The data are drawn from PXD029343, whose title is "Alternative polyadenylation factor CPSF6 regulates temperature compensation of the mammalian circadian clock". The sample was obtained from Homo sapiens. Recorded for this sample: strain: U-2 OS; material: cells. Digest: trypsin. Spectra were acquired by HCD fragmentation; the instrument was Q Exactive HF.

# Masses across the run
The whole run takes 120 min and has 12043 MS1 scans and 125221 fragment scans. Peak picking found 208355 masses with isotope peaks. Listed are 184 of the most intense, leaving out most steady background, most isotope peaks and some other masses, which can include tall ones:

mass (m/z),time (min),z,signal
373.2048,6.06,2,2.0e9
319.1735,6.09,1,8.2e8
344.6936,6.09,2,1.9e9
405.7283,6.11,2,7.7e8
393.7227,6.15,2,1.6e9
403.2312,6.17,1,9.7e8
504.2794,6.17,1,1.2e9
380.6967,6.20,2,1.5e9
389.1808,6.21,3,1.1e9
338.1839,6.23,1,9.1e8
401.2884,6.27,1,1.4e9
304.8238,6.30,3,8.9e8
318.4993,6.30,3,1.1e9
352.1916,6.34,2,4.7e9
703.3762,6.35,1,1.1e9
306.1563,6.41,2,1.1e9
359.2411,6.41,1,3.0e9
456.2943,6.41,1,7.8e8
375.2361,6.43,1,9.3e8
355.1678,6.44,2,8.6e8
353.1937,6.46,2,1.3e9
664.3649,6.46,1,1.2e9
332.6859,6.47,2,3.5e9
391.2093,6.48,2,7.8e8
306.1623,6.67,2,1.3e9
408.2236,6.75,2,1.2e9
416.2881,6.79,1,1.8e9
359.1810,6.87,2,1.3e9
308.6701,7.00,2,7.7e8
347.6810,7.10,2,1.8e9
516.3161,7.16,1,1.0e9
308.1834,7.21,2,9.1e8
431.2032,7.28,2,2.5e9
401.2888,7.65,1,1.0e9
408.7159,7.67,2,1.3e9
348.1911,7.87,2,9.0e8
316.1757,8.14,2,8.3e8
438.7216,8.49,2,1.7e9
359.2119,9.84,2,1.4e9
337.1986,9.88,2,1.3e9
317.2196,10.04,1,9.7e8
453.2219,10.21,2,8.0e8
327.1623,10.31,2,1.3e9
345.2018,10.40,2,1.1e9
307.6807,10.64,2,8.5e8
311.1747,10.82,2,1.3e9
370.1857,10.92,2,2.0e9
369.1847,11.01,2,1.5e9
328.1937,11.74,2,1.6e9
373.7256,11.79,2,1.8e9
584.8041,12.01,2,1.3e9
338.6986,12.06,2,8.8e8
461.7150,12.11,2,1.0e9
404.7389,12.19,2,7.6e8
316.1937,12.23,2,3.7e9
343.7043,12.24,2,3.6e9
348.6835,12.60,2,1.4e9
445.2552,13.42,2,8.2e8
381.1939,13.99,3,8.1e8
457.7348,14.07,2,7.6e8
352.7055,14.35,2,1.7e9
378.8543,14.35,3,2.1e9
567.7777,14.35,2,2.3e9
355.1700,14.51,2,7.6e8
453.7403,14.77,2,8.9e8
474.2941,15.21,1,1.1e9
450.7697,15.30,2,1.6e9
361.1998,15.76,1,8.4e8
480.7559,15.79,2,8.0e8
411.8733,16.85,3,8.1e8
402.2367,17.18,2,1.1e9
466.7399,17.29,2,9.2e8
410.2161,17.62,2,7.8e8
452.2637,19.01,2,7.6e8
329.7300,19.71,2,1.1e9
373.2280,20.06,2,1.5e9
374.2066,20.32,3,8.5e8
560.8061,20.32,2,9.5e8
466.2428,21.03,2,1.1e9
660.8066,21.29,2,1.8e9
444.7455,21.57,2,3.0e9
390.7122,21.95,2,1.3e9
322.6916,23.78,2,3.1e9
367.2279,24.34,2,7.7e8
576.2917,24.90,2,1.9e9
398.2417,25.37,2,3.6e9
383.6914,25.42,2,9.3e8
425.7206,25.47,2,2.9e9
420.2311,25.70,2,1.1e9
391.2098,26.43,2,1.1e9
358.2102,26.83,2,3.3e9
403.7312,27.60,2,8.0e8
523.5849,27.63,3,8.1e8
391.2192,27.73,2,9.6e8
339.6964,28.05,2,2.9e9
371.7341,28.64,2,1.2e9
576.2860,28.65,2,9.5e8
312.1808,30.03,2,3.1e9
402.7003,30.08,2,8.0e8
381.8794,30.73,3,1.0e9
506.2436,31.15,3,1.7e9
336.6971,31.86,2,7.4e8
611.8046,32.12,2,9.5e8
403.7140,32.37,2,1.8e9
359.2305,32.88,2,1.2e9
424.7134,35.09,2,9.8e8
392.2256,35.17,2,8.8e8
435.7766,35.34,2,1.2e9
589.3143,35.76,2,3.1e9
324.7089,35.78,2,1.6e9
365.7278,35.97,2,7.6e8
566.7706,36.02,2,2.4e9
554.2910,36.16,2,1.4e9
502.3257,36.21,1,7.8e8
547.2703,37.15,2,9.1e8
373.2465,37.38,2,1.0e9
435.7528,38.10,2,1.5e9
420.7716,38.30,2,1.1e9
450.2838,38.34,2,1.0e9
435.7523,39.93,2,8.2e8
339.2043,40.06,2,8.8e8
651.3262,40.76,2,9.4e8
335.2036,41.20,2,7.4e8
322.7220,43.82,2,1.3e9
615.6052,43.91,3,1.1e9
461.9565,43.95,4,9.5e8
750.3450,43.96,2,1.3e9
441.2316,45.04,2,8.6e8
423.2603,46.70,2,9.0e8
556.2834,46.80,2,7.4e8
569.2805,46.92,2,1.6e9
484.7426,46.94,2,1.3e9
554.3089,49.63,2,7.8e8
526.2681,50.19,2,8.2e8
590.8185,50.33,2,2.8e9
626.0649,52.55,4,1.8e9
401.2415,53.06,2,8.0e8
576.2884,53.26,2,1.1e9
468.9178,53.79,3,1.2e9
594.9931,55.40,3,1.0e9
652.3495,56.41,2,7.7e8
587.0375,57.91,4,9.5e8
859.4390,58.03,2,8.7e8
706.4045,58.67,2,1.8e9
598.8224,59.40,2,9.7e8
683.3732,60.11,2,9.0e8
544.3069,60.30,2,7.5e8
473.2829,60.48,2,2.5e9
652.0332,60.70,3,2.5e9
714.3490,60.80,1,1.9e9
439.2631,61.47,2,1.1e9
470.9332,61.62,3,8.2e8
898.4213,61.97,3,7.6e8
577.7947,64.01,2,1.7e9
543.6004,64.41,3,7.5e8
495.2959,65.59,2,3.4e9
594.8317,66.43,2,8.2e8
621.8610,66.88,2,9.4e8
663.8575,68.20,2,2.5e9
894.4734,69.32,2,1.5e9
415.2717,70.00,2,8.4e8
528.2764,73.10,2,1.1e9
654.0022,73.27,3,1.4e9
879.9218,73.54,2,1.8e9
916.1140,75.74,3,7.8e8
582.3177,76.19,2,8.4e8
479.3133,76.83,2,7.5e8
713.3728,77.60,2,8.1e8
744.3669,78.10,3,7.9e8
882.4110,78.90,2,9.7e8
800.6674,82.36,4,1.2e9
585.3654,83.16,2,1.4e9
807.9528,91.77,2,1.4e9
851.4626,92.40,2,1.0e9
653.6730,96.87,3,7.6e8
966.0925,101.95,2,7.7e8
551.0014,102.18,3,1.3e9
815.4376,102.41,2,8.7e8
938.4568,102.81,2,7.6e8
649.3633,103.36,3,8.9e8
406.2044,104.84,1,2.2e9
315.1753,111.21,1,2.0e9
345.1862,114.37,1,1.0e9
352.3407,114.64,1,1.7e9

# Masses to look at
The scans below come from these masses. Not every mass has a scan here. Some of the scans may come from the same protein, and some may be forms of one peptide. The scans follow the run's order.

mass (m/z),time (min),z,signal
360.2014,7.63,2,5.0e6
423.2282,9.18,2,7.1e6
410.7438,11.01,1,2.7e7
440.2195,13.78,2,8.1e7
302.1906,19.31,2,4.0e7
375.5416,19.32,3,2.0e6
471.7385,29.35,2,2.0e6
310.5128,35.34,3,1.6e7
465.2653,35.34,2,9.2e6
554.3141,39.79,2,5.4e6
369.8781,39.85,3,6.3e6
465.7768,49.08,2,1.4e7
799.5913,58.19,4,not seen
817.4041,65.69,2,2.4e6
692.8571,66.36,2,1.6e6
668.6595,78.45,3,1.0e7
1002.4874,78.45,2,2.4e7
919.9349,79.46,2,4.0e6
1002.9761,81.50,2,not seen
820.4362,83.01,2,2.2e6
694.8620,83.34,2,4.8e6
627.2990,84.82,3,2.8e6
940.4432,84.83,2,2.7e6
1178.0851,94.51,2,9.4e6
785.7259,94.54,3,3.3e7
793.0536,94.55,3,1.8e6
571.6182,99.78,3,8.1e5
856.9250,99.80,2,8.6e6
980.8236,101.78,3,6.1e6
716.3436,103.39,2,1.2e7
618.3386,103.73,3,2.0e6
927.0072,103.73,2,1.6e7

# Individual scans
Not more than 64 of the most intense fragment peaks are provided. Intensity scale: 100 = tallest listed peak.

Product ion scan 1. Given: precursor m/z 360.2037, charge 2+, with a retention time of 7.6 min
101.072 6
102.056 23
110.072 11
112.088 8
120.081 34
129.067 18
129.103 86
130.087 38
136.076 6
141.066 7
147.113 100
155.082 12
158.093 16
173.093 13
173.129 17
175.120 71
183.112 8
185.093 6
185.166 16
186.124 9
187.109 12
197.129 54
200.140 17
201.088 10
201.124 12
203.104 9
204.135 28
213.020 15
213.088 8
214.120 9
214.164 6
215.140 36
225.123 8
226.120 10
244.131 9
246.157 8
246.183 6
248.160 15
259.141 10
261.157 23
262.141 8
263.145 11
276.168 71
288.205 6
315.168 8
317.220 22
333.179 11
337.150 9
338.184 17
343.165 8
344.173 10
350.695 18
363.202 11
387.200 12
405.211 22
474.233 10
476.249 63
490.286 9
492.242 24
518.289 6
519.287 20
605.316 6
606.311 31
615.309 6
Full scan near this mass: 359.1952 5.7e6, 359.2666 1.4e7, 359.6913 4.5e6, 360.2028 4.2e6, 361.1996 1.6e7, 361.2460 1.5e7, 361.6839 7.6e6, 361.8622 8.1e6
Best match: ISSVEGK
Posterior probability: 98%
Protein: Protein O-mannosyl-transferase TMTC3 (TMTC3, Q6ZXV5)
What each peak is: y1+ at 147.113; y2+ at 204.135; y3+ at 333.179; y6+ at 606.311; b2+ at 201.124; y1-H2O+ at 129.103; y1-NH3+ at 130.087; y2-H2O+ at 186.124; y2-NH3+ at 187.109; y3-H2O+ at 315.168; b2-H2O+ at 183.112; a2+ at 173.129; E immonium at 102.056

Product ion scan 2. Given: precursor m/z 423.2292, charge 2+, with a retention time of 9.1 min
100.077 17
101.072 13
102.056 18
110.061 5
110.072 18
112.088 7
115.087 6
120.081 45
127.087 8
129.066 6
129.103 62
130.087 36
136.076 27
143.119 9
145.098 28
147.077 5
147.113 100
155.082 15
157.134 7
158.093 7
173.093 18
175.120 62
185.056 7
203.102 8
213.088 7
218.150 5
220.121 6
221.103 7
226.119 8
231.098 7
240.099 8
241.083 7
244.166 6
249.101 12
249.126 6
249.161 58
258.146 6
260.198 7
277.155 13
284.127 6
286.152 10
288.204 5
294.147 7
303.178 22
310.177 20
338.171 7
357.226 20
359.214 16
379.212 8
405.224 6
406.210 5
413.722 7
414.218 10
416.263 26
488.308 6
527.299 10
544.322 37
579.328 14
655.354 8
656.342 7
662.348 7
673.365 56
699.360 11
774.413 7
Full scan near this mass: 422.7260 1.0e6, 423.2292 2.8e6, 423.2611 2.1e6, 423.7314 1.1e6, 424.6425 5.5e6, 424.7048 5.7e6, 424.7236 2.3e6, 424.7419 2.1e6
Best match: ATEQLQR
Posterior probability: 99%
Protein: Syntaxin-12 (STX12, Q86Y82)
What each peak is: y1+ at 175.120; y2+ at 303.178; y3+ at 416.263; y4+ at 544.322; y5+ at 673.365; y6+ at 774.413; b2+ at 173.093; y1-NH3+ at 158.093; y2-NH3+ at 286.152; y4-NH3+ at 527.299; y5-H2O+ at 655.354; y5-NH3+ at 656.342; b2-H2O+ at 155.082; b3-H2O+ at 284.127; a2+ at 145.098; Q immonium at 101.072; E immonium at 102.056; R-NH3 immonium at 112.088

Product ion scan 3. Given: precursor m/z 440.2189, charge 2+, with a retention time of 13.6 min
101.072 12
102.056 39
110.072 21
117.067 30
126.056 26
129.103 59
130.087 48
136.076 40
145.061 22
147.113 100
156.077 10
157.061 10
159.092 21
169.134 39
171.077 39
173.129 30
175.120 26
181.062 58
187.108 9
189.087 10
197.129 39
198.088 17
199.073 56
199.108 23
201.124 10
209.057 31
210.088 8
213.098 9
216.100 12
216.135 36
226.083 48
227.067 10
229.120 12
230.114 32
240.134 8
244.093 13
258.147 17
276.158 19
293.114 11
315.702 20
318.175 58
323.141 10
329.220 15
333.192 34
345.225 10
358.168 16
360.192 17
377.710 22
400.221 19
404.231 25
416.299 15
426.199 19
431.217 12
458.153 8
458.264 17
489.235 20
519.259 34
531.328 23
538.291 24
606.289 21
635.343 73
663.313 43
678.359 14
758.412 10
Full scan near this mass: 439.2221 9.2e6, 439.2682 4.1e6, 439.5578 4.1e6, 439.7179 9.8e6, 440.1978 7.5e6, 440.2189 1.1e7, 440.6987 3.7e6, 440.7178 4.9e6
Best match: ENPVYEK selected as M+1
Posterior probability: 40%
Other possibilities: QDYQAVR [5%]
Another sequence also explains some of the peaks.
What each peak is under the best match: y1+ at 147.113; y2+ at 276.158; y4+ at 538.291; y5+ at 635.343; y5++ at 318.175; b2+ at 244.093; y1-H2O+ at 129.103; y1-NH3+ at 130.087; y2-H2O+ at 258.147; b2-H2O+ at 226.083; b2-NH3+ at 227.067; a1+ at 102.056; a2+ at 216.100; int(PVY) at 360.192; int(PVYE) at 489.235; Y immonium at 136.076

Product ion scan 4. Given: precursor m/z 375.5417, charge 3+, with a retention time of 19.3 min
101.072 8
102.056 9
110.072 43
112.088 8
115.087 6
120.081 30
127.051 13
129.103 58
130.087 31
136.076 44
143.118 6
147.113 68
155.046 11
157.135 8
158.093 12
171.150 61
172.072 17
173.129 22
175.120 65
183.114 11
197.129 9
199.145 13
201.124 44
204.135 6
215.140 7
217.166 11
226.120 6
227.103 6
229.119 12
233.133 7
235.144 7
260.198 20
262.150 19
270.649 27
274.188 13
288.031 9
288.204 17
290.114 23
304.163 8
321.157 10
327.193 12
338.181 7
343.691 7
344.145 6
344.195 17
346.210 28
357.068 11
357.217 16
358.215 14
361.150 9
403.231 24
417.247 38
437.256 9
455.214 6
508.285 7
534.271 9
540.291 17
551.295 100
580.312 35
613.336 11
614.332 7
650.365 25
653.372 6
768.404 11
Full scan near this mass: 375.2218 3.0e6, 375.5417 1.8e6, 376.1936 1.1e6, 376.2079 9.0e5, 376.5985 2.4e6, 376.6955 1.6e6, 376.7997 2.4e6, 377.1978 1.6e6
Best match: KDIDIHEVR
Posterior probability: 99%
Protein: Heterogeneous nuclear ribonucleoprotein U (HNRNPU, Q00839)
What each peak is: y1+ at 175.120; y2+ at 274.188; y3+ at 403.231; y4+ at 540.291; y4++ at 270.649; y5+ at 653.372; y5++ at 327.193; y6+ at 768.404; b3+ at 357.217; y1-NH3+ at 158.093; b2-H2O+ at 226.120; b2-NH3+ at 227.103; b4-NH3+ at 455.214; int(DID) at 344.145; E immonium at 102.056; H immonium at 110.072; R-NH3 immonium at 112.088

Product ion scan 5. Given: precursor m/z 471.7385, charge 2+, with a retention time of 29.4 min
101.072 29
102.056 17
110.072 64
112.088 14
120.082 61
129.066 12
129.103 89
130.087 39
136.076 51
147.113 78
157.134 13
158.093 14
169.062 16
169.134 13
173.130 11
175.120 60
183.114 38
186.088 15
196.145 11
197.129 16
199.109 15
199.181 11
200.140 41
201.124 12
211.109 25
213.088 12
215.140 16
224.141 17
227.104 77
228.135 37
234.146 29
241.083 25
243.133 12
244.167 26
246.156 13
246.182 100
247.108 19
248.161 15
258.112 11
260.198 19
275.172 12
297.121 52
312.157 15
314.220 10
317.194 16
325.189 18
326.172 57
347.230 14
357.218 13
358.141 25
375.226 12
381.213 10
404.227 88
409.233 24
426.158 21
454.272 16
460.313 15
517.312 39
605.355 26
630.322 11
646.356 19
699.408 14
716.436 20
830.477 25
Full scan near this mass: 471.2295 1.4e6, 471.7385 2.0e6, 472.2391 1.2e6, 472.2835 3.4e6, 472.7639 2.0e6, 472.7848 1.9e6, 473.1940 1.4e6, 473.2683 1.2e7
Best match: (pyro)-QGQELSAAR
Posterior probability: 99%
Protein: UBX domain-containing protein 1 (UBXN1, Q04323)
What each peak is: y1+ at 175.120; y2+ at 246.156; y3+ at 317.194; y4+ at 404.227; y5+ at 517.312; y6+ at 646.356; b2+ at 169.062; b3+ at 297.121; b4+ at 426.158; y1-NH3+ at 158.093; Q immonium at 101.072; E immonium at 102.056; R-NH3 immonium at 112.088

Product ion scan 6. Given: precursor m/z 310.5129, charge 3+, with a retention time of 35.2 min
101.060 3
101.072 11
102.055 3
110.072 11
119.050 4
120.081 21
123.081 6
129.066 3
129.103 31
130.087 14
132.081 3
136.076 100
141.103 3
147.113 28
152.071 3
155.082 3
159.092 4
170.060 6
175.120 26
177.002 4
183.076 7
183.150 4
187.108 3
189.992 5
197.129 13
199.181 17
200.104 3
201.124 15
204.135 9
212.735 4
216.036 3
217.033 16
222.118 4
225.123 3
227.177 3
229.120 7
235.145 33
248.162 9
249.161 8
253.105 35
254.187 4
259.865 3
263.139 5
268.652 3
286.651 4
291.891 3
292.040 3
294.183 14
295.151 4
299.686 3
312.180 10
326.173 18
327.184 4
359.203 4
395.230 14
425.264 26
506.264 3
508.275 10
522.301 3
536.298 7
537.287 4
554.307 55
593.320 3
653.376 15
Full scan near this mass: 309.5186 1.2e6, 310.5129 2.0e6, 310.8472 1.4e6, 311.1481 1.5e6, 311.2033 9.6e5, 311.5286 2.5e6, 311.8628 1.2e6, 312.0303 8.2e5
Best match: LYVELHR
Posterior probability: 99%
Protein: UBX domain-containing protein 1 (UBXN1, Q04323)
What each peak is: y1+ at 175.120; y2+ at 312.180; y3+ at 425.264; y4+ at 554.307; y5+ at 653.376; y2-NH3+ at 295.151; y4-H2O+ at 536.298; y4-H2O++ at 268.652; a2+ at 249.161; E immonium at 102.055; H immonium at 110.072; Y immonium at 136.076

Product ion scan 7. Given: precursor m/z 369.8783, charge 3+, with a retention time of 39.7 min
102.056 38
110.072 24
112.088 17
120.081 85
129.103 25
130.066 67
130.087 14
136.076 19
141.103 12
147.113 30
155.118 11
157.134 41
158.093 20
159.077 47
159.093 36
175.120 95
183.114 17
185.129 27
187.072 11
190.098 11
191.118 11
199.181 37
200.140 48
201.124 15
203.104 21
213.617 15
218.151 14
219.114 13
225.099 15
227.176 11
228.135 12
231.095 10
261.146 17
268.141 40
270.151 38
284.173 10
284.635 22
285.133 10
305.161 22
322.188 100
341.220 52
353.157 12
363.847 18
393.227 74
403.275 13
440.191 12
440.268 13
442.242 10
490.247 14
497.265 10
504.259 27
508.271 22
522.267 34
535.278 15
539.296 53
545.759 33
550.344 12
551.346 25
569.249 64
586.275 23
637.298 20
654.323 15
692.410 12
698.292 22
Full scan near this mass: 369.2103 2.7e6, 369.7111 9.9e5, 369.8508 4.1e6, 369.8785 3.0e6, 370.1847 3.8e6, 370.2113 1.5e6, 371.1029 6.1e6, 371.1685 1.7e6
Best match: NLLLDPASHK
Posterior probability: 99%
Protein: Microtubule-associated protein 1S (MAP1S, Q66K74)
What each peak is: y1+ at 147.113; y2+ at 284.173; y4+ at 442.242; y5+ at 539.296; y5++ at 270.151; y6+ at 654.323; b2+ at 228.135; b3+ at 341.220; y1-H2O+ at 129.103; y1-NH3+ at 130.087; y5-NH3+ at 522.267; y5-H2O++ at 261.146; y6-NH3+ at 637.298; a2+ at 200.140; H immonium at 110.072

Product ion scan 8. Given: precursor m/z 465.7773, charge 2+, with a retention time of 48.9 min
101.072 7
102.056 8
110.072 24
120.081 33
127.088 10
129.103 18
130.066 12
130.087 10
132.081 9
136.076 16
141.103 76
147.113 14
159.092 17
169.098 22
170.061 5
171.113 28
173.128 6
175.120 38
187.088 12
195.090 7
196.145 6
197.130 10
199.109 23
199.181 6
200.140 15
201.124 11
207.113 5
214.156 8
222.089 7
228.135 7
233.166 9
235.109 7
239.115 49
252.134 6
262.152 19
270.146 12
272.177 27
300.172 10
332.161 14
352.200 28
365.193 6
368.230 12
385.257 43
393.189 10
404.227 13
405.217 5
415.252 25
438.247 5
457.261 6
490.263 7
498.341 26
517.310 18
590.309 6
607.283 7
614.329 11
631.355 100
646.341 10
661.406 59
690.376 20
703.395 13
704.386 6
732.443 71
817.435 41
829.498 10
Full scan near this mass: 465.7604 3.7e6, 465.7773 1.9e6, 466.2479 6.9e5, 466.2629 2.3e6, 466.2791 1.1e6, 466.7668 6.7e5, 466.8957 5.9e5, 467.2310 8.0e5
Best match: TPAYIPIR
Posterior probability: 99%
Protein: Procollagen galactosyltransferase 1 (COLGALT1, Q8NBJ5)
What each peak is: y1+ at 175.120; y3+ at 385.257; y4+ at 498.341; y5+ at 661.406; y6+ at 732.443; y7+ at 829.498; y7++ at 415.252; b2+ at 199.109; b3+ at 270.146; y3-NH3+ at 368.230; b3-H2O+ at 252.134; a2+ at 171.113; precursor-NH3++ at 457.261; int(PAY) at 332.161; Y immonium at 136.076

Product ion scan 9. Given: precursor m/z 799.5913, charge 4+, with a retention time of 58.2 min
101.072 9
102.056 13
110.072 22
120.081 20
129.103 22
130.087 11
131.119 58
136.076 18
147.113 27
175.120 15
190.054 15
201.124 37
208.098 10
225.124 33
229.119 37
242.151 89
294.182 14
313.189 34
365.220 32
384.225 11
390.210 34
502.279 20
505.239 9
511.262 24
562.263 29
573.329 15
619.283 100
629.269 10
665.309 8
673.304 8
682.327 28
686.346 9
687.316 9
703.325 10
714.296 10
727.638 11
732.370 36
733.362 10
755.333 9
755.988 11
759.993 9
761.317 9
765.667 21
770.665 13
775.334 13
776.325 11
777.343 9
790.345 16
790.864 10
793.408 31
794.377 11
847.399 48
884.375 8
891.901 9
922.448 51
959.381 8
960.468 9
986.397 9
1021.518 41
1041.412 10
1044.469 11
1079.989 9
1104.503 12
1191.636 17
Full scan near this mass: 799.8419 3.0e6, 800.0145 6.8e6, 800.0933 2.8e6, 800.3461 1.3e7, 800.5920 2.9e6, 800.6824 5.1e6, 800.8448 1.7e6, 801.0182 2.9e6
Best match: LQAALDDEEAGGRPAM(ox)EPGNGSLDLGGDSAGR with an iron(III) ion in place of three protons (+52.911 Da); the site is not settled
Posterior probability: 35%
Other possibilities: LQAALDDEEAGGRPAMEP(ox)GNGSLDLGGDSAGR + an iron(III) ion in place of three protons (+52.911 Da) (site open) [5%]
Positional isomers that this scan does not fully resolve.
Protein: Heterogeneous nuclear ribonucleoprotein U (HNRNPU, Q00839), if the peptide is right
What each peak is under the best match: y1+ at 175.120; y4+ at 390.210; y5+ at 505.239; y6+ at 562.263; y7+ at 619.283; y8+ at 732.370; y9+ at 847.399; y10+ at 960.468; b2+ at 242.151; b3+ at 313.189; b4+ at 384.225; b2-NH3+ at 225.124; Q immonium at 101.072; E immonium at 102.056

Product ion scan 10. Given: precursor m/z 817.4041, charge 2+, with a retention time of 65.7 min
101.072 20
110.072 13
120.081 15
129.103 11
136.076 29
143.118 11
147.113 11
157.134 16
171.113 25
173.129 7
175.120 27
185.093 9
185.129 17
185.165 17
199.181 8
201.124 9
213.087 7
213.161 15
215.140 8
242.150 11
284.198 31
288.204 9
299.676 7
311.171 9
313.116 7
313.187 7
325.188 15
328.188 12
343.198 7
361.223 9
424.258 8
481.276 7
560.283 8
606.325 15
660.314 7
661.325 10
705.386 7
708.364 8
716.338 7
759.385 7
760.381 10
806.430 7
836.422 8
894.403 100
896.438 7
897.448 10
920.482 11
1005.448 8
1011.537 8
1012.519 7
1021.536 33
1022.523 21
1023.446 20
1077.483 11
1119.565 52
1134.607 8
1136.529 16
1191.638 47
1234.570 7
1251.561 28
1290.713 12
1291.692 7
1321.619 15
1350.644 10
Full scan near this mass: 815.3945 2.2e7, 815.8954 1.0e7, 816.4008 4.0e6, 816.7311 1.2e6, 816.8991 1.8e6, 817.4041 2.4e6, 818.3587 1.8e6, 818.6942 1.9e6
Best match: ALQSDPWQQELYR
Posterior probability: 99%
Protein: Very long-chain specific acyl-CoA dehydrogenase, mitochondrial (ACADVL, P49748)
What each peak is: y1+ at 175.120; y5+ at 708.364; y6+ at 836.422; y7+ at 1022.523; y8+ at 1119.565; y8++ at 560.283; y9+ at 1234.570; y10+ at 1321.619; y10++ at 661.325; b2+ at 185.129; b3+ at 313.187; y11-H2O++ at 716.338; a2+ at 157.134; Q immonium at 101.072; Y immonium at 136.076

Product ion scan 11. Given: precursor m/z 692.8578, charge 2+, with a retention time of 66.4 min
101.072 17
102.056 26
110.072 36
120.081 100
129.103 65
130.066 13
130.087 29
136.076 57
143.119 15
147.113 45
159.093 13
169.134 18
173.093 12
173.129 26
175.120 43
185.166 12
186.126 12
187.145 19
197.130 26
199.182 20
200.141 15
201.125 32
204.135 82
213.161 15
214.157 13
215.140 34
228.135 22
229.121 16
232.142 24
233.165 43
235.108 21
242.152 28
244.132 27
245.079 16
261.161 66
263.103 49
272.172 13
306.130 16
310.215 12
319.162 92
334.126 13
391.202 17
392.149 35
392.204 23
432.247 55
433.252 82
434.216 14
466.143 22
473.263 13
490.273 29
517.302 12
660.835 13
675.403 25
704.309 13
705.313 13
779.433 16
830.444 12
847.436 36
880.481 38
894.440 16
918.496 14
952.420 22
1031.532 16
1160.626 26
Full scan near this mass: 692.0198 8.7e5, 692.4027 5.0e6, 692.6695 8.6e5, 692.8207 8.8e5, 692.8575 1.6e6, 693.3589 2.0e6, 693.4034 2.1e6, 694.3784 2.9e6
Best match: FDEITYVELQK
Posterior probability: 99%
Protein: Heterogeneous nuclear ribonucleoprotein U (HNRNPU, Q00839)
What each peak is: y1+ at 147.113; y4+ at 517.302; y6+ at 779.433; y7+ at 880.481; b2+ at 263.103; b3+ at 392.149; y1-H2O+ at 129.103; y1-NH3+ at 130.087; a2+ at 235.108; Q immonium at 101.072; E immonium at 102.056; F immonium at 120.081; Y immonium at 136.076

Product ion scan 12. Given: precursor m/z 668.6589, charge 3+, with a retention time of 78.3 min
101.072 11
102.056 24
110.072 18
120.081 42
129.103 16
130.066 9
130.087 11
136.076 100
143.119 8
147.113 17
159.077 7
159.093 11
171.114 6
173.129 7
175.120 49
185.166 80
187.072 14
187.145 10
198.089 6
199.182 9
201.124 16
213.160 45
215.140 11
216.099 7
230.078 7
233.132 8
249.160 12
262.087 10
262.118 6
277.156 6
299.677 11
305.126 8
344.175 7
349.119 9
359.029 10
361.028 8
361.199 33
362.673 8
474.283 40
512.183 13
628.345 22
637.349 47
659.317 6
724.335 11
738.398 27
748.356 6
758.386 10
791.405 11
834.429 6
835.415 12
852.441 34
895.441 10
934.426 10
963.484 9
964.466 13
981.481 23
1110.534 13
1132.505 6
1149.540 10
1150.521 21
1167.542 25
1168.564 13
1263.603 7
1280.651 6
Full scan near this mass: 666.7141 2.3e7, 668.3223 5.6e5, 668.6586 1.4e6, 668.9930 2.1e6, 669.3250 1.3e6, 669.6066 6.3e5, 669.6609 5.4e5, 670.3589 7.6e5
Best match: VLYSNM(ox)LGEENTYLWR
Posterior probability: 99%
Protein: Solute carrier family 25 member 3 (SLC25A3, Q00325)
What each peak is: y1+ at 175.120; y2+ at 361.199; y3+ at 474.283; y4+ at 637.349; y5+ at 738.398; y6+ at 852.441; y7+ at 981.481; y8+ at 1110.534; y9+ at 1167.542; b2+ at 213.160; b6+ at 724.335; y2-NH3+ at 344.175; y6-H2O+ at 834.429; y6-NH3+ at 835.415; y7-H2O+ at 963.484; y7-NH3+ at 964.466; y9-H2O+ at 1149.540; y9-NH3+ at 1150.521; y10-NH3+ at 1263.603; a2+ at 185.166; int(LG-CO) at 143.119; int(GE-CO) at 159.077; int(LG) at 171.114; int(GE) at 187.072; int(NT-H2O) at 198.089; int(NT) at 216.099; int(LY-CO) at 249.160; int(NM(ox)) at 262.087; int(LY) at 277.156; int(SNM(ox)) at 349.119; int(YSNM(ox)) at 512.183; E immonium at 102.056; Y immonium at 136.076; W immonium at 159.093

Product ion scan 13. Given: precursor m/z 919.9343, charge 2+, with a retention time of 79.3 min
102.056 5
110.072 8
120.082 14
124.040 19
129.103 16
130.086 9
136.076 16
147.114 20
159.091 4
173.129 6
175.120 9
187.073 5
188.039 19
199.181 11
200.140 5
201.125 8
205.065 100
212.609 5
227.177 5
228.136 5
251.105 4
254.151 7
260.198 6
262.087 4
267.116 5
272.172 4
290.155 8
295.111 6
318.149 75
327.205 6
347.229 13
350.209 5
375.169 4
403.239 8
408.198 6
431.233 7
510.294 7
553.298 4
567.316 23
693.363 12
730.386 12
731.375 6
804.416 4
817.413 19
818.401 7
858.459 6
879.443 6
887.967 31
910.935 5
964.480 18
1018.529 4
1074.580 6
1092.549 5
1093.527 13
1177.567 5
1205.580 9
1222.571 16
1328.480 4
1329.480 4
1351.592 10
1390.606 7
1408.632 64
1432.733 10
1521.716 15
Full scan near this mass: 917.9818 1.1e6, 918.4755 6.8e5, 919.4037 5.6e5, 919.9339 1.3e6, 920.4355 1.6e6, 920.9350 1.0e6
Best match: GM(ox)LLGEEEFSYGYSLK
Posterior probability: 99%
Protein: Heterogeneous nuclear ribonucleoprotein U (HNRNPU, Q00839)
What each peak is: y1+ at 147.114; y2+ at 260.198; y3+ at 347.229; y4+ at 510.294; y5+ at 567.316; y6+ at 730.386; y7+ at 817.413; y8+ at 964.480; y9+ at 1093.527; y10+ at 1222.571; y12+ at 1408.632; y13+ at 1521.716; b2+ at 205.065; b3+ at 318.149; b4+ at 431.233; y1-H2O+ at 129.103; y1-NH3+ at 130.086; b3-CH4SO+ at 254.151; b6-CH4SO+ at 553.298; a3+ at 290.155; a4+ at 403.239; precursor-H2O++ at 910.935; int(SL-CO) at 173.129; int(GE) at 187.073; int(LL-CO) at 199.181; int(SL) at 201.125; int(LL) at 227.177; int(SY) at 251.105; E immonium at 102.056; F immonium at 120.082; Y immonium at 136.076

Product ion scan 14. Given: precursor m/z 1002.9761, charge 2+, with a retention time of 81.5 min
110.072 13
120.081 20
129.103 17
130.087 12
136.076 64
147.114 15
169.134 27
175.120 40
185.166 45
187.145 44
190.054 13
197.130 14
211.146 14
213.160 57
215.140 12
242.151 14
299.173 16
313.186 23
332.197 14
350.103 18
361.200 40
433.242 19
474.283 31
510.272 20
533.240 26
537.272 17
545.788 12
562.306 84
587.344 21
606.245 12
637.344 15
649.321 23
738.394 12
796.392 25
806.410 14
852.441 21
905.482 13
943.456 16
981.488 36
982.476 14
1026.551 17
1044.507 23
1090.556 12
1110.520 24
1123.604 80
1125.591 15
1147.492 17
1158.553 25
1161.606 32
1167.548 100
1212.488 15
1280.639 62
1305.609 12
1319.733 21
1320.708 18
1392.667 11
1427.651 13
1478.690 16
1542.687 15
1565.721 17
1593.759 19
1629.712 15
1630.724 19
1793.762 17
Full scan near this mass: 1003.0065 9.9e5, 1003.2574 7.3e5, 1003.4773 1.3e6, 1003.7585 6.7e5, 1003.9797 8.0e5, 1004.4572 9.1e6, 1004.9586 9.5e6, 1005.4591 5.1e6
Relative to scan 12, the neutral mass is about 0.98 Da heavier. Shared peaks include that scan's y2+, y3+, y4+, y5+, y6+, y7+, y8+ and y9+.
Best match: VLYSN(deam)M(ox)LGEENTYLWR
Posterior probability: 99%
Protein: Solute carrier family 25 member 3 (SLC25A3, Q00325)
What each peak is: y1+ at 175.120; y2+ at 361.200; y3+ at 474.283; y4+ at 637.344; y5+ at 738.394; y6+ at 852.441; y7+ at 981.488; y8+ at 1110.520; y9+ at 1167.548; y10+ at 1280.639; y11+ at 1427.651; y12+ at 1542.687; y13+ at 1629.712; b2+ at 213.160; y12-CH4SO+ at 1478.690; y13-CH4SO+ at 1565.721; a2+ at 185.166; int(SN(deam)M(ox)) at 350.103; Y immonium at 136.076; y13+ iso1 at 1630.724

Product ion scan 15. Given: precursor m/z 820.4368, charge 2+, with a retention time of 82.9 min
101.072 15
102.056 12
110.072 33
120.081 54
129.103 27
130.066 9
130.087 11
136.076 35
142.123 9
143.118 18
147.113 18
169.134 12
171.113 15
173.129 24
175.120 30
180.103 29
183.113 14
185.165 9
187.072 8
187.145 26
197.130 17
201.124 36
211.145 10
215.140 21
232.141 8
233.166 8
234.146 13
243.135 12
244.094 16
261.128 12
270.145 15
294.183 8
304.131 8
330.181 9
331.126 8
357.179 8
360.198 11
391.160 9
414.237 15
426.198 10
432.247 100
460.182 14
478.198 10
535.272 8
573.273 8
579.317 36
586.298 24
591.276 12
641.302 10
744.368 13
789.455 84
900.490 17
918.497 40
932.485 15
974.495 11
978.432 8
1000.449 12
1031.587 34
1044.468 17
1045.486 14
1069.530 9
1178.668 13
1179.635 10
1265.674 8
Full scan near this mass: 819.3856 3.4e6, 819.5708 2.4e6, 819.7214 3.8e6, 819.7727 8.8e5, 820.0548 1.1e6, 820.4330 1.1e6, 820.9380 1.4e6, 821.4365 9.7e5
Best match: ISSSSFIEPIFPTSK
Posterior probability: 99%
Protein: Protein O-mannosyl-transferase TMTC3 (TMTC3, Q6ZXV5)
What each peak is: y1+ at 147.113; y2+ at 234.146; y4+ at 432.247; y5+ at 579.317; y7+ at 789.455; y8+ at 918.497; y9+ at 1031.587; y11+ at 1265.674; b2+ at 201.124; y1-H2O+ at 129.103; y1-NH3+ at 130.087; y4-H2O+ at 414.237; y8-H2O+ at 900.490; b2-H2O+ at 183.113; b3-H2O+ at 270.145; b4-H2O+ at 357.179; b6-H2O+ at 591.276; a2+ at 173.129; int(PI) at 211.145; int(IE-CO) at 215.140; int(IE) at 243.135; E immonium at 102.056; F immonium at 120.081

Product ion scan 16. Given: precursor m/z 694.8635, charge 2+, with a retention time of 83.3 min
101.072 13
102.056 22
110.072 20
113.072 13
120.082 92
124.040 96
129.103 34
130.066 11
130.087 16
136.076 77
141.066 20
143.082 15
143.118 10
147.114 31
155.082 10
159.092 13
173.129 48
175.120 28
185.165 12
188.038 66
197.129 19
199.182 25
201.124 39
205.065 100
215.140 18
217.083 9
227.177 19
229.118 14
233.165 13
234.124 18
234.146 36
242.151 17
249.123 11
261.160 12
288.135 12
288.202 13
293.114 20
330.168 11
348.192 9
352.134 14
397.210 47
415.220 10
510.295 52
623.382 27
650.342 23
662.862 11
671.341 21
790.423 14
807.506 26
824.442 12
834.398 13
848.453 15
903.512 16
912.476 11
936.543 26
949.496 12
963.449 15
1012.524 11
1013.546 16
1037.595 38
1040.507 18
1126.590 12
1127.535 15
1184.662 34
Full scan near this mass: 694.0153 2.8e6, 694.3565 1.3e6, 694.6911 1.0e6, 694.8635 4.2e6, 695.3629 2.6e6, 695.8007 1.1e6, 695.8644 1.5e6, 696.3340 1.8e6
Best match: GM(ox)FTELAILYSK
Posterior probability: 99%
Protein: Clathrin heavy chain 1 (CLTC, Q00610) (or a close relative)
What each peak is: y1+ at 147.114; y2+ at 234.146; y3+ at 397.210; y4+ at 510.295; y5+ at 623.382; y7+ at 807.506; y8+ at 936.543; y9+ at 1037.595; y10+ at 1184.662; b2+ at 205.065; b3+ at 352.134; y1-H2O+ at 129.103; y1-NH3+ at 130.087; b2-CH4SO+ at 141.066; b3-CH4SO+ at 288.135; precursor-CH4SO++ at 662.862; int(TELA) at 415.220; E immonium at 102.056; F immonium at 120.082; Y immonium at 136.076

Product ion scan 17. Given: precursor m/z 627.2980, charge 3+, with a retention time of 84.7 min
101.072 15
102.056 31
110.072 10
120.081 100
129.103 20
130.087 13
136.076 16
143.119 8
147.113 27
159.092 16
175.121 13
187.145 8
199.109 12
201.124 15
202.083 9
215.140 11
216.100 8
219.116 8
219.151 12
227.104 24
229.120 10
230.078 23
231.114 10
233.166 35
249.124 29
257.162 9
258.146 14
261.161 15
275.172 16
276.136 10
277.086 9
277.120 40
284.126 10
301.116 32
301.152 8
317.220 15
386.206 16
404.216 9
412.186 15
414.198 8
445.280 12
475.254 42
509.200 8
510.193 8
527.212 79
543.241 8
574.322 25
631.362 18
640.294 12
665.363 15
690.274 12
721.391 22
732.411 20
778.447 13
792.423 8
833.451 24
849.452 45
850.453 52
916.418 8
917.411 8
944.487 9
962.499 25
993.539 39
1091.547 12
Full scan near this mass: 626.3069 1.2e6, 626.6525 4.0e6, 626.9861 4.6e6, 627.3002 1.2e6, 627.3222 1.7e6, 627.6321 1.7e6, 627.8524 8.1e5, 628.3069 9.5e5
Best match: NDALEM(ox)VEETTWQGLK
Posterior probability: 99%
Protein: Very long-chain specific acyl-CoA dehydrogenase, mitochondrial (ACADVL, P49748)
What each peak is: y1+ at 147.113; y3+ at 317.220; y4+ at 445.280; y5+ at 631.362; y6+ at 732.411; y7+ at 833.451; y8+ at 962.499; y9+ at 1091.547; b2+ at 230.078; b3+ at 301.116; b4+ at 414.198; b5+ at 543.241; b6+ at 690.274; y1-H2O+ at 129.103; y1-NH3+ at 130.087; y8-H2O+ at 944.487; a2+ at 202.083; a4+ at 386.206; Q immonium at 101.072; E immonium at 102.056; W immonium at 159.092
Likely interfering peptide: EFLPEGQDIGAFVAEQK (3+), giving y2+ at 275.172; b2+ at 277.120; y3+ at 404.216; y4+ at 475.254; y5+ at 574.322; y6+ at 721.391; y8+ at 849.452

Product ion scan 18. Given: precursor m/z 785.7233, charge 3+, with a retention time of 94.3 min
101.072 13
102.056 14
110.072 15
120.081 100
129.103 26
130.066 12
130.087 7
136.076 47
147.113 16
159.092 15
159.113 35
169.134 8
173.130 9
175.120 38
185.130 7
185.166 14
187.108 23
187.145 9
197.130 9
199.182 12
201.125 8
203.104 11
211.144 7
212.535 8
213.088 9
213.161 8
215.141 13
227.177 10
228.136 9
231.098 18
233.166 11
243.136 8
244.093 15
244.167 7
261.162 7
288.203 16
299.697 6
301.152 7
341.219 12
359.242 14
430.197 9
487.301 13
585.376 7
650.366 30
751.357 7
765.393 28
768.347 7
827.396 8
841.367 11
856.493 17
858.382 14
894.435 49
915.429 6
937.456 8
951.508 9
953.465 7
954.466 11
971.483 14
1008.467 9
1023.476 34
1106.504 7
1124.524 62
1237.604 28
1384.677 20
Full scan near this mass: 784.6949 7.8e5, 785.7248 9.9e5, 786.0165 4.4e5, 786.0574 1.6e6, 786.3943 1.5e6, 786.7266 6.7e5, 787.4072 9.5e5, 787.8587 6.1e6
Best match: SVNESLNNLFITEEDYQALR
Posterior probability: 99%
Protein: Clathrin heavy chain 1 (CLTC, Q00610)
What each peak is: y1+ at 175.120; y2+ at 288.203; y3+ at 359.242; y4+ at 487.301; y5+ at 650.366; y6+ at 765.393; y7+ at 894.435; y8+ at 1023.476; y9+ at 1124.524; y10+ at 1237.604; y11+ at 1384.677; b2+ at 187.108; b3+ at 301.152; b4+ at 430.197; b9+ at 971.483; y9-H2O+ at 1106.504; b8-NH3+ at 841.367; b9-H2O+ at 953.465; b9-NH3+ at 954.466; a2+ at 159.113; int(SL-CO) at 173.130; int(AL) at 185.130; int(IT-CO) at 187.145; int(IT-H2O) at 197.130; int(SL) at 201.125; int(TE-CO) at 203.104; int(TE-H2O) at 213.088; int(IT) at 215.141; int(LN) at 228.136; int(TE) at 231.098; int(LF-CO) at 233.166; int(NE) at 244.093; int(LF) at 261.162; Q immonium at 101.072; E immonium at 102.056; F immonium at 120.081; Y immonium at 136.076

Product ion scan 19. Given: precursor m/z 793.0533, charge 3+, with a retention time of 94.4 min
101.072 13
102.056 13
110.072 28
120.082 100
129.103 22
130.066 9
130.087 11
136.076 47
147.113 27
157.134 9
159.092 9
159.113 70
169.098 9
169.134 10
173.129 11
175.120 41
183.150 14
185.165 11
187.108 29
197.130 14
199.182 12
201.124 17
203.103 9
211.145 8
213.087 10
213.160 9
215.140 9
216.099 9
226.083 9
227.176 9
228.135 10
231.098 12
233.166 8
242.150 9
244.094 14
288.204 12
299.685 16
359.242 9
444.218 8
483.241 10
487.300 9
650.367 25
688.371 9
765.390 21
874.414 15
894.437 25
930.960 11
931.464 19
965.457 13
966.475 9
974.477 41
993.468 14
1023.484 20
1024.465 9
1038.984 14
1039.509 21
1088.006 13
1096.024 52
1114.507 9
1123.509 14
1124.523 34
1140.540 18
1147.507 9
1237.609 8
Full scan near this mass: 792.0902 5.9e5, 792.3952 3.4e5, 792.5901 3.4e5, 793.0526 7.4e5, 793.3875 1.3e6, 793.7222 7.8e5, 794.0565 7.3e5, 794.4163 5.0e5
Best match: none found

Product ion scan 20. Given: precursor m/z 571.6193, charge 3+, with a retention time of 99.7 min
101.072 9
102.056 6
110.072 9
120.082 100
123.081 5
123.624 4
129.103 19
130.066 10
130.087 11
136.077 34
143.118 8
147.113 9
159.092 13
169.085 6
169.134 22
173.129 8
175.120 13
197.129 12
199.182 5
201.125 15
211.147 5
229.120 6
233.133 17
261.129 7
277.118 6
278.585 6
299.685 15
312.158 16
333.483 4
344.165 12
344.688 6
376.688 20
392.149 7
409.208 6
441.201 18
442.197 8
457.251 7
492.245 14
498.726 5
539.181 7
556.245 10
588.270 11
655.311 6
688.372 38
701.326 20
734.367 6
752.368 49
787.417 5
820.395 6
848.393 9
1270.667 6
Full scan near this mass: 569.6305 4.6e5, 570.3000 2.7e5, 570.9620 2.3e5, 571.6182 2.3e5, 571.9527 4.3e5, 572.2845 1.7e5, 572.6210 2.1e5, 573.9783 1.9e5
Best match: M(ox)LPVDEFLPVM(ox)FDK
Posterior probability: 99%
Protein: Procollagen galactosyltransferase 1 (COLGALT1, Q8NBJ5)
What each peak is: y1+ at 147.113; y3+ at 409.208; y4+ at 556.245; y5+ at 655.311; y6+ at 752.368; y6++ at 376.688; b2+ at 261.129; b4+ at 457.251; b6+ at 701.326; b7+ at 848.393; y1-H2O+ at 129.103; y1-NH3+ at 130.087; y4-CH4SO+ at 492.245; y6-CH4SO+ at 688.372; y6-H2O+ at 734.367; y6-CH4SO++ at 344.688; b2-CH4SO+ at 197.129; a2+ at 233.133; a7+ at 820.395; int(LP) at 211.147; int(EF) at 277.118; int(PVD) at 312.158; int(PVM(ox)) at 344.165; int(DEF) at 392.149; int(PVDE) at 441.201; int(PVDEF) at 588.270; E immonium at 102.056; F immonium at 120.082

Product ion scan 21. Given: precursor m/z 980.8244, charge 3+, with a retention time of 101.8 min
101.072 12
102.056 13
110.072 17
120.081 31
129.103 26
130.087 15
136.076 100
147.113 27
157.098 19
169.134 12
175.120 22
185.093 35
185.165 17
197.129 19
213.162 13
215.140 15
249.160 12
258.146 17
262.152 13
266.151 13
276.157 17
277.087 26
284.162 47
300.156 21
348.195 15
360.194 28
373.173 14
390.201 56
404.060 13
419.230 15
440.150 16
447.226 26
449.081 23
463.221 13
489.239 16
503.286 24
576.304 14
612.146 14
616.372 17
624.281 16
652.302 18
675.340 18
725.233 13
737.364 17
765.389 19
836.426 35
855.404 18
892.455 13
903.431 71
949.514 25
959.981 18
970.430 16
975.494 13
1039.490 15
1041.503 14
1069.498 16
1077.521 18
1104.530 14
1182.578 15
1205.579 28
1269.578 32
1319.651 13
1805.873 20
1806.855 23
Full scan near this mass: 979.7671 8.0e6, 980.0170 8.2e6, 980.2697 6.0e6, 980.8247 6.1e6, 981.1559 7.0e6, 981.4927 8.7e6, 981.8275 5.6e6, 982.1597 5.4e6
Best match: SPVYLDLAYLPSGSSAHLVDEEFFQR
Posterior probability: 99%
Protein: Microtubule-associated protein 1S (MAP1S, Q66K74)
What each peak is: y1+ at 175.120; y6+ at 855.404; y7+ at 970.430; y8+ at 1069.498; y9+ at 1182.578; y10+ at 1319.651; y16++ at 903.431; y17++ at 959.981; y18++ at 1041.503; b2+ at 185.093; b3+ at 284.162; b4+ at 447.226; b6+ at 675.340; b3-H2O+ at 266.151; a2+ at 157.098; a4+ at 419.230; int(DLA) at 300.156; int(LAY) at 348.195; int(PVY) at 360.194; int(DLAY) at 463.221; Q immonium at 101.072; E immonium at 102.056; H immonium at 110.072; F immonium at 120.081; Y immonium at 136.076

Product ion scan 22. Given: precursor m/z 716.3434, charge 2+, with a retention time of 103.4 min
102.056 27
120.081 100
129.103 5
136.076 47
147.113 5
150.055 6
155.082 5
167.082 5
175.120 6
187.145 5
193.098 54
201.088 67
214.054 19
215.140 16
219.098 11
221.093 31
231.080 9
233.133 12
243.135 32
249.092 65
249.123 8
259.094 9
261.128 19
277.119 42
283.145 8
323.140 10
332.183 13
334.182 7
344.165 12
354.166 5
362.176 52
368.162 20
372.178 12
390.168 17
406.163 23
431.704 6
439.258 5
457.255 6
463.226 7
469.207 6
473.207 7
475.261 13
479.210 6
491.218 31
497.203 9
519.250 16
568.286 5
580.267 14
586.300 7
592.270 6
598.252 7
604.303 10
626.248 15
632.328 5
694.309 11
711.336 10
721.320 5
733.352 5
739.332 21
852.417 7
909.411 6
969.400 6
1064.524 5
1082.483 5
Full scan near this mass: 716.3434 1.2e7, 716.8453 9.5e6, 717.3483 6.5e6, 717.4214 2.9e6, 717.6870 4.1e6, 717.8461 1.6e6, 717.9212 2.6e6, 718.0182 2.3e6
Best match: GYFEELITM(ox)LEA
Posterior probability: 99%
Protein: Clathrin heavy chain 1 (CLTC, Q00610)
What each peak is: y2+ at 219.098; y3+ at 332.183; y5+ at 580.267; y9+ at 1064.524; b2+ at 221.093; b3+ at 368.162; b4+ at 497.203; b5+ at 626.248; b6+ at 739.332; b7+ at 852.417; y2-H2O+ at 201.088; b6-H2O+ at 721.320; b9-H2O+ at 1082.483; a2+ at 193.098; a4+ at 469.207; a5+ at 598.252; a6+ at 711.336; int(IT-CO) at 187.145; int(IT) at 215.140; int(TM(ox)-H2O) at 231.080; int(M(ox)L-CO) at 233.133; int(EL) at 243.135; int(TM(ox)) at 249.092; int(FE-CO) at 249.123; int(EE) at 259.094; int(M(ox)L) at 261.128; int(FE) at 277.119; int(ITM(ox)-H2O) at 344.165; int(EEL-H2O) at 354.166; int(ITM(ox)) at 362.176; int(EEL) at 372.178; int(M(ox)LE) at 390.168; int(FEE) at 406.163; int(LITM(ox)) at 475.261; int(TM(ox)LE) at 491.218; int(FEEL) at 519.250; E immonium at 102.056; F immonium at 120.081; Y immonium at 136.076

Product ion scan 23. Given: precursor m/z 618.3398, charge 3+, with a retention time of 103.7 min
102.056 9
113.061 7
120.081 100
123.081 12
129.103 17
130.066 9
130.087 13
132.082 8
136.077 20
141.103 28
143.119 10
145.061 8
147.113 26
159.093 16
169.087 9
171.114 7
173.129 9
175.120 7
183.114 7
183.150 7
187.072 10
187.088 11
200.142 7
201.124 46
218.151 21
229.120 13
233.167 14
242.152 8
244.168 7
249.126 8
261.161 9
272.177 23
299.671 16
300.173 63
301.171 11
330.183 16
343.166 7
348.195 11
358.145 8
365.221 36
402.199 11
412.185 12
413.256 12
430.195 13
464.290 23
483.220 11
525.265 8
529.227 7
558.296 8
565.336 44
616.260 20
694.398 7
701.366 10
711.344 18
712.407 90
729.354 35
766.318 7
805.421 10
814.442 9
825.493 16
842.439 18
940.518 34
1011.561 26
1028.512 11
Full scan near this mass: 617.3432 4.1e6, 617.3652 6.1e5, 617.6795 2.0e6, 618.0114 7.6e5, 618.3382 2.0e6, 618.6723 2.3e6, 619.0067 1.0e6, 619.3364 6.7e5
Best match: LWISN(deam)GGLADIFTVFAK
Posterior probability: 95%
Protein: Very long-chain specific acyl-CoA dehydrogenase, mitochondrial (ACADVL, P49748)
What each peak is: y1+ at 147.113; y2+ at 218.151; y3+ at 365.221; y3++ at 183.114; y4+ at 464.290; y5+ at 565.336; y6+ at 712.407; y7+ at 825.493; y8+ at 940.518; y9+ at 1011.561; b2+ at 300.173; b3+ at 413.256; b7+ at 729.354; b8+ at 842.439; b10+ at 1028.512; y1-H2O+ at 129.103; y1-NH3+ at 130.087; y2-H2O+ at 200.142; y2-NH3+ at 201.124; y3-NH3+ at 348.195; y6-H2O+ at 694.398; b7-H2O+ at 711.344; a2+ at 272.177; a7+ at 701.366; int(GL-CO) at 143.119; int(GL) at 171.114; int(AD) at 187.072; int(DI) at 229.120; int(IF-CO) at 233.167; int(GLA) at 242.152; int(FT) at 249.126; int(IF) at 261.161; int(N(deam)GGL) at 343.166; F immonium at 120.081; W immonium at 159.093

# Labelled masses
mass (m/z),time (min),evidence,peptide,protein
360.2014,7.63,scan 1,ISSVEGK,TMTC3
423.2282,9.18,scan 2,ATEQLQR,STX12
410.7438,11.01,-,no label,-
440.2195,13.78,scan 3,ENPVYEK selected as M+1 (only a guess),-
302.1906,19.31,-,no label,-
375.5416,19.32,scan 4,KDIDIHEVR,HNRNPU
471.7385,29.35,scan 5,(pyro)-QGQELSAAR,UBXN1
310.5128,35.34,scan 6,LYVELHR,UBXN1
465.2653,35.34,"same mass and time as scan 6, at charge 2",LYVELHR,UBXN1
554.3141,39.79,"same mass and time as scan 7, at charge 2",NLLLDPASHK,MAP1S
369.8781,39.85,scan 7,NLLLDPASHK,MAP1S
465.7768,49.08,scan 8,TPAYIPIR,COLGALT1
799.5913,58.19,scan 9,"LQAALDDEEAGGRPAM(ox)EPGNGSLDLGGDSAGR and an iron(III) ion in place of three protons (+52.911 Da), position not fixed by the fragments (only a guess)","HNRNPU, if the peptide is right"
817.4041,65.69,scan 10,ALQSDPWQQELYR,ACADVL
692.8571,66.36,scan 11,FDEITYVELQK,HNRNPU
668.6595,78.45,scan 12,VLYSNM(ox)LGEENTYLWR,SLC25A3
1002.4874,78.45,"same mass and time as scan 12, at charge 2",VLYSNM(ox)LGEENTYLWR,SLC25A3
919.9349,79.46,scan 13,GM(ox)LLGEEEFSYGYSLK,HNRNPU
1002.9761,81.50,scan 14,VLYSN(deam)M(ox)LGEENTYLWR,SLC25A3
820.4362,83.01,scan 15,ISSSSFIEPIFPTSK,TMTC3
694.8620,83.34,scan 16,GM(ox)FTELAILYSK,CLTC (or a close relative)
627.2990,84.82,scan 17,NDALEM(ox)VEETTWQGLK,ACADVL
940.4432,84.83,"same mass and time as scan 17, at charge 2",NDALEM(ox)VEETTWQGLK,ACADVL
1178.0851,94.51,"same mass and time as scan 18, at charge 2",SVNESLNNLFITEEDYQALR,CLTC
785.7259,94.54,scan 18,SVNESLNNLFITEEDYQALR,CLTC
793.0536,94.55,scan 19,no label,-
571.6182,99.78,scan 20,M(ox)LPVDEFLPVM(ox)FDK,COLGALT1
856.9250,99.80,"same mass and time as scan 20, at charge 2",M(ox)LPVDEFLPVM(ox)FDK,COLGALT1
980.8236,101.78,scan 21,SPVYLDLAYLPSGSSAHLVDEEFFQR,MAP1S
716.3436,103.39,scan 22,GYFEELITM(ox)LEA,CLTC
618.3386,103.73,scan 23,LWISN(deam)GGLADIFTVFAK,ACADVL
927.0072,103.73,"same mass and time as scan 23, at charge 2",LWISN(deam)GGLADIFTVFAK,ACADVL

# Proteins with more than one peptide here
- Scans 1 and 15: 2 peptides of Protein O-mannosyl-transferase TMTC3 (TMTC3, Q6ZXV5). These scans cover residues 819-840 of its 915 residues.
- Scans 4, 11 and 13: 3 peptides of Heterogeneous nuclear ribonucleoprotein U (HNRNPU, Q00839). These scans cover residues 352-360, 369-384 and 649-659 of its 825 residues. Scan 9 may belong here too.
- Scans 5 and 6: 2 peptides of UBX domain-containing protein 1 (UBXN1, Q04323). These scans cover residues 127-135 and 241-247 of its 297 residues.
- Scans 7 and 21: 2 peptides of Microtubule-associated protein 1S (MAP1S, Q66K74). These scans cover residues 104-113 and 945-970 of its 1059 residues.
- Scans 8 and 20: 2 peptides of Procollagen galactosyltransferase 1 (COLGALT1, Q8NBJ5). These scans cover residues 214-221 and 518-531 of its 622 residues.
- Scans 10, 17 and 23: 3 peptides of Very long-chain specific acyl-CoA dehydrogenase, mitochondrial (ACADVL, P49748). These scans cover residues 122-137, 248-264 and 620-632 of its 655 residues.
- Scans 16, 18 and 22: 3 peptides of Clathrin heavy chain 1 (CLTC, Q00610). These scans cover residues 1294-1305, 1315-1326 and 1462-1481 of its 1675 residues. 1 of the peptides could also come from a close relative.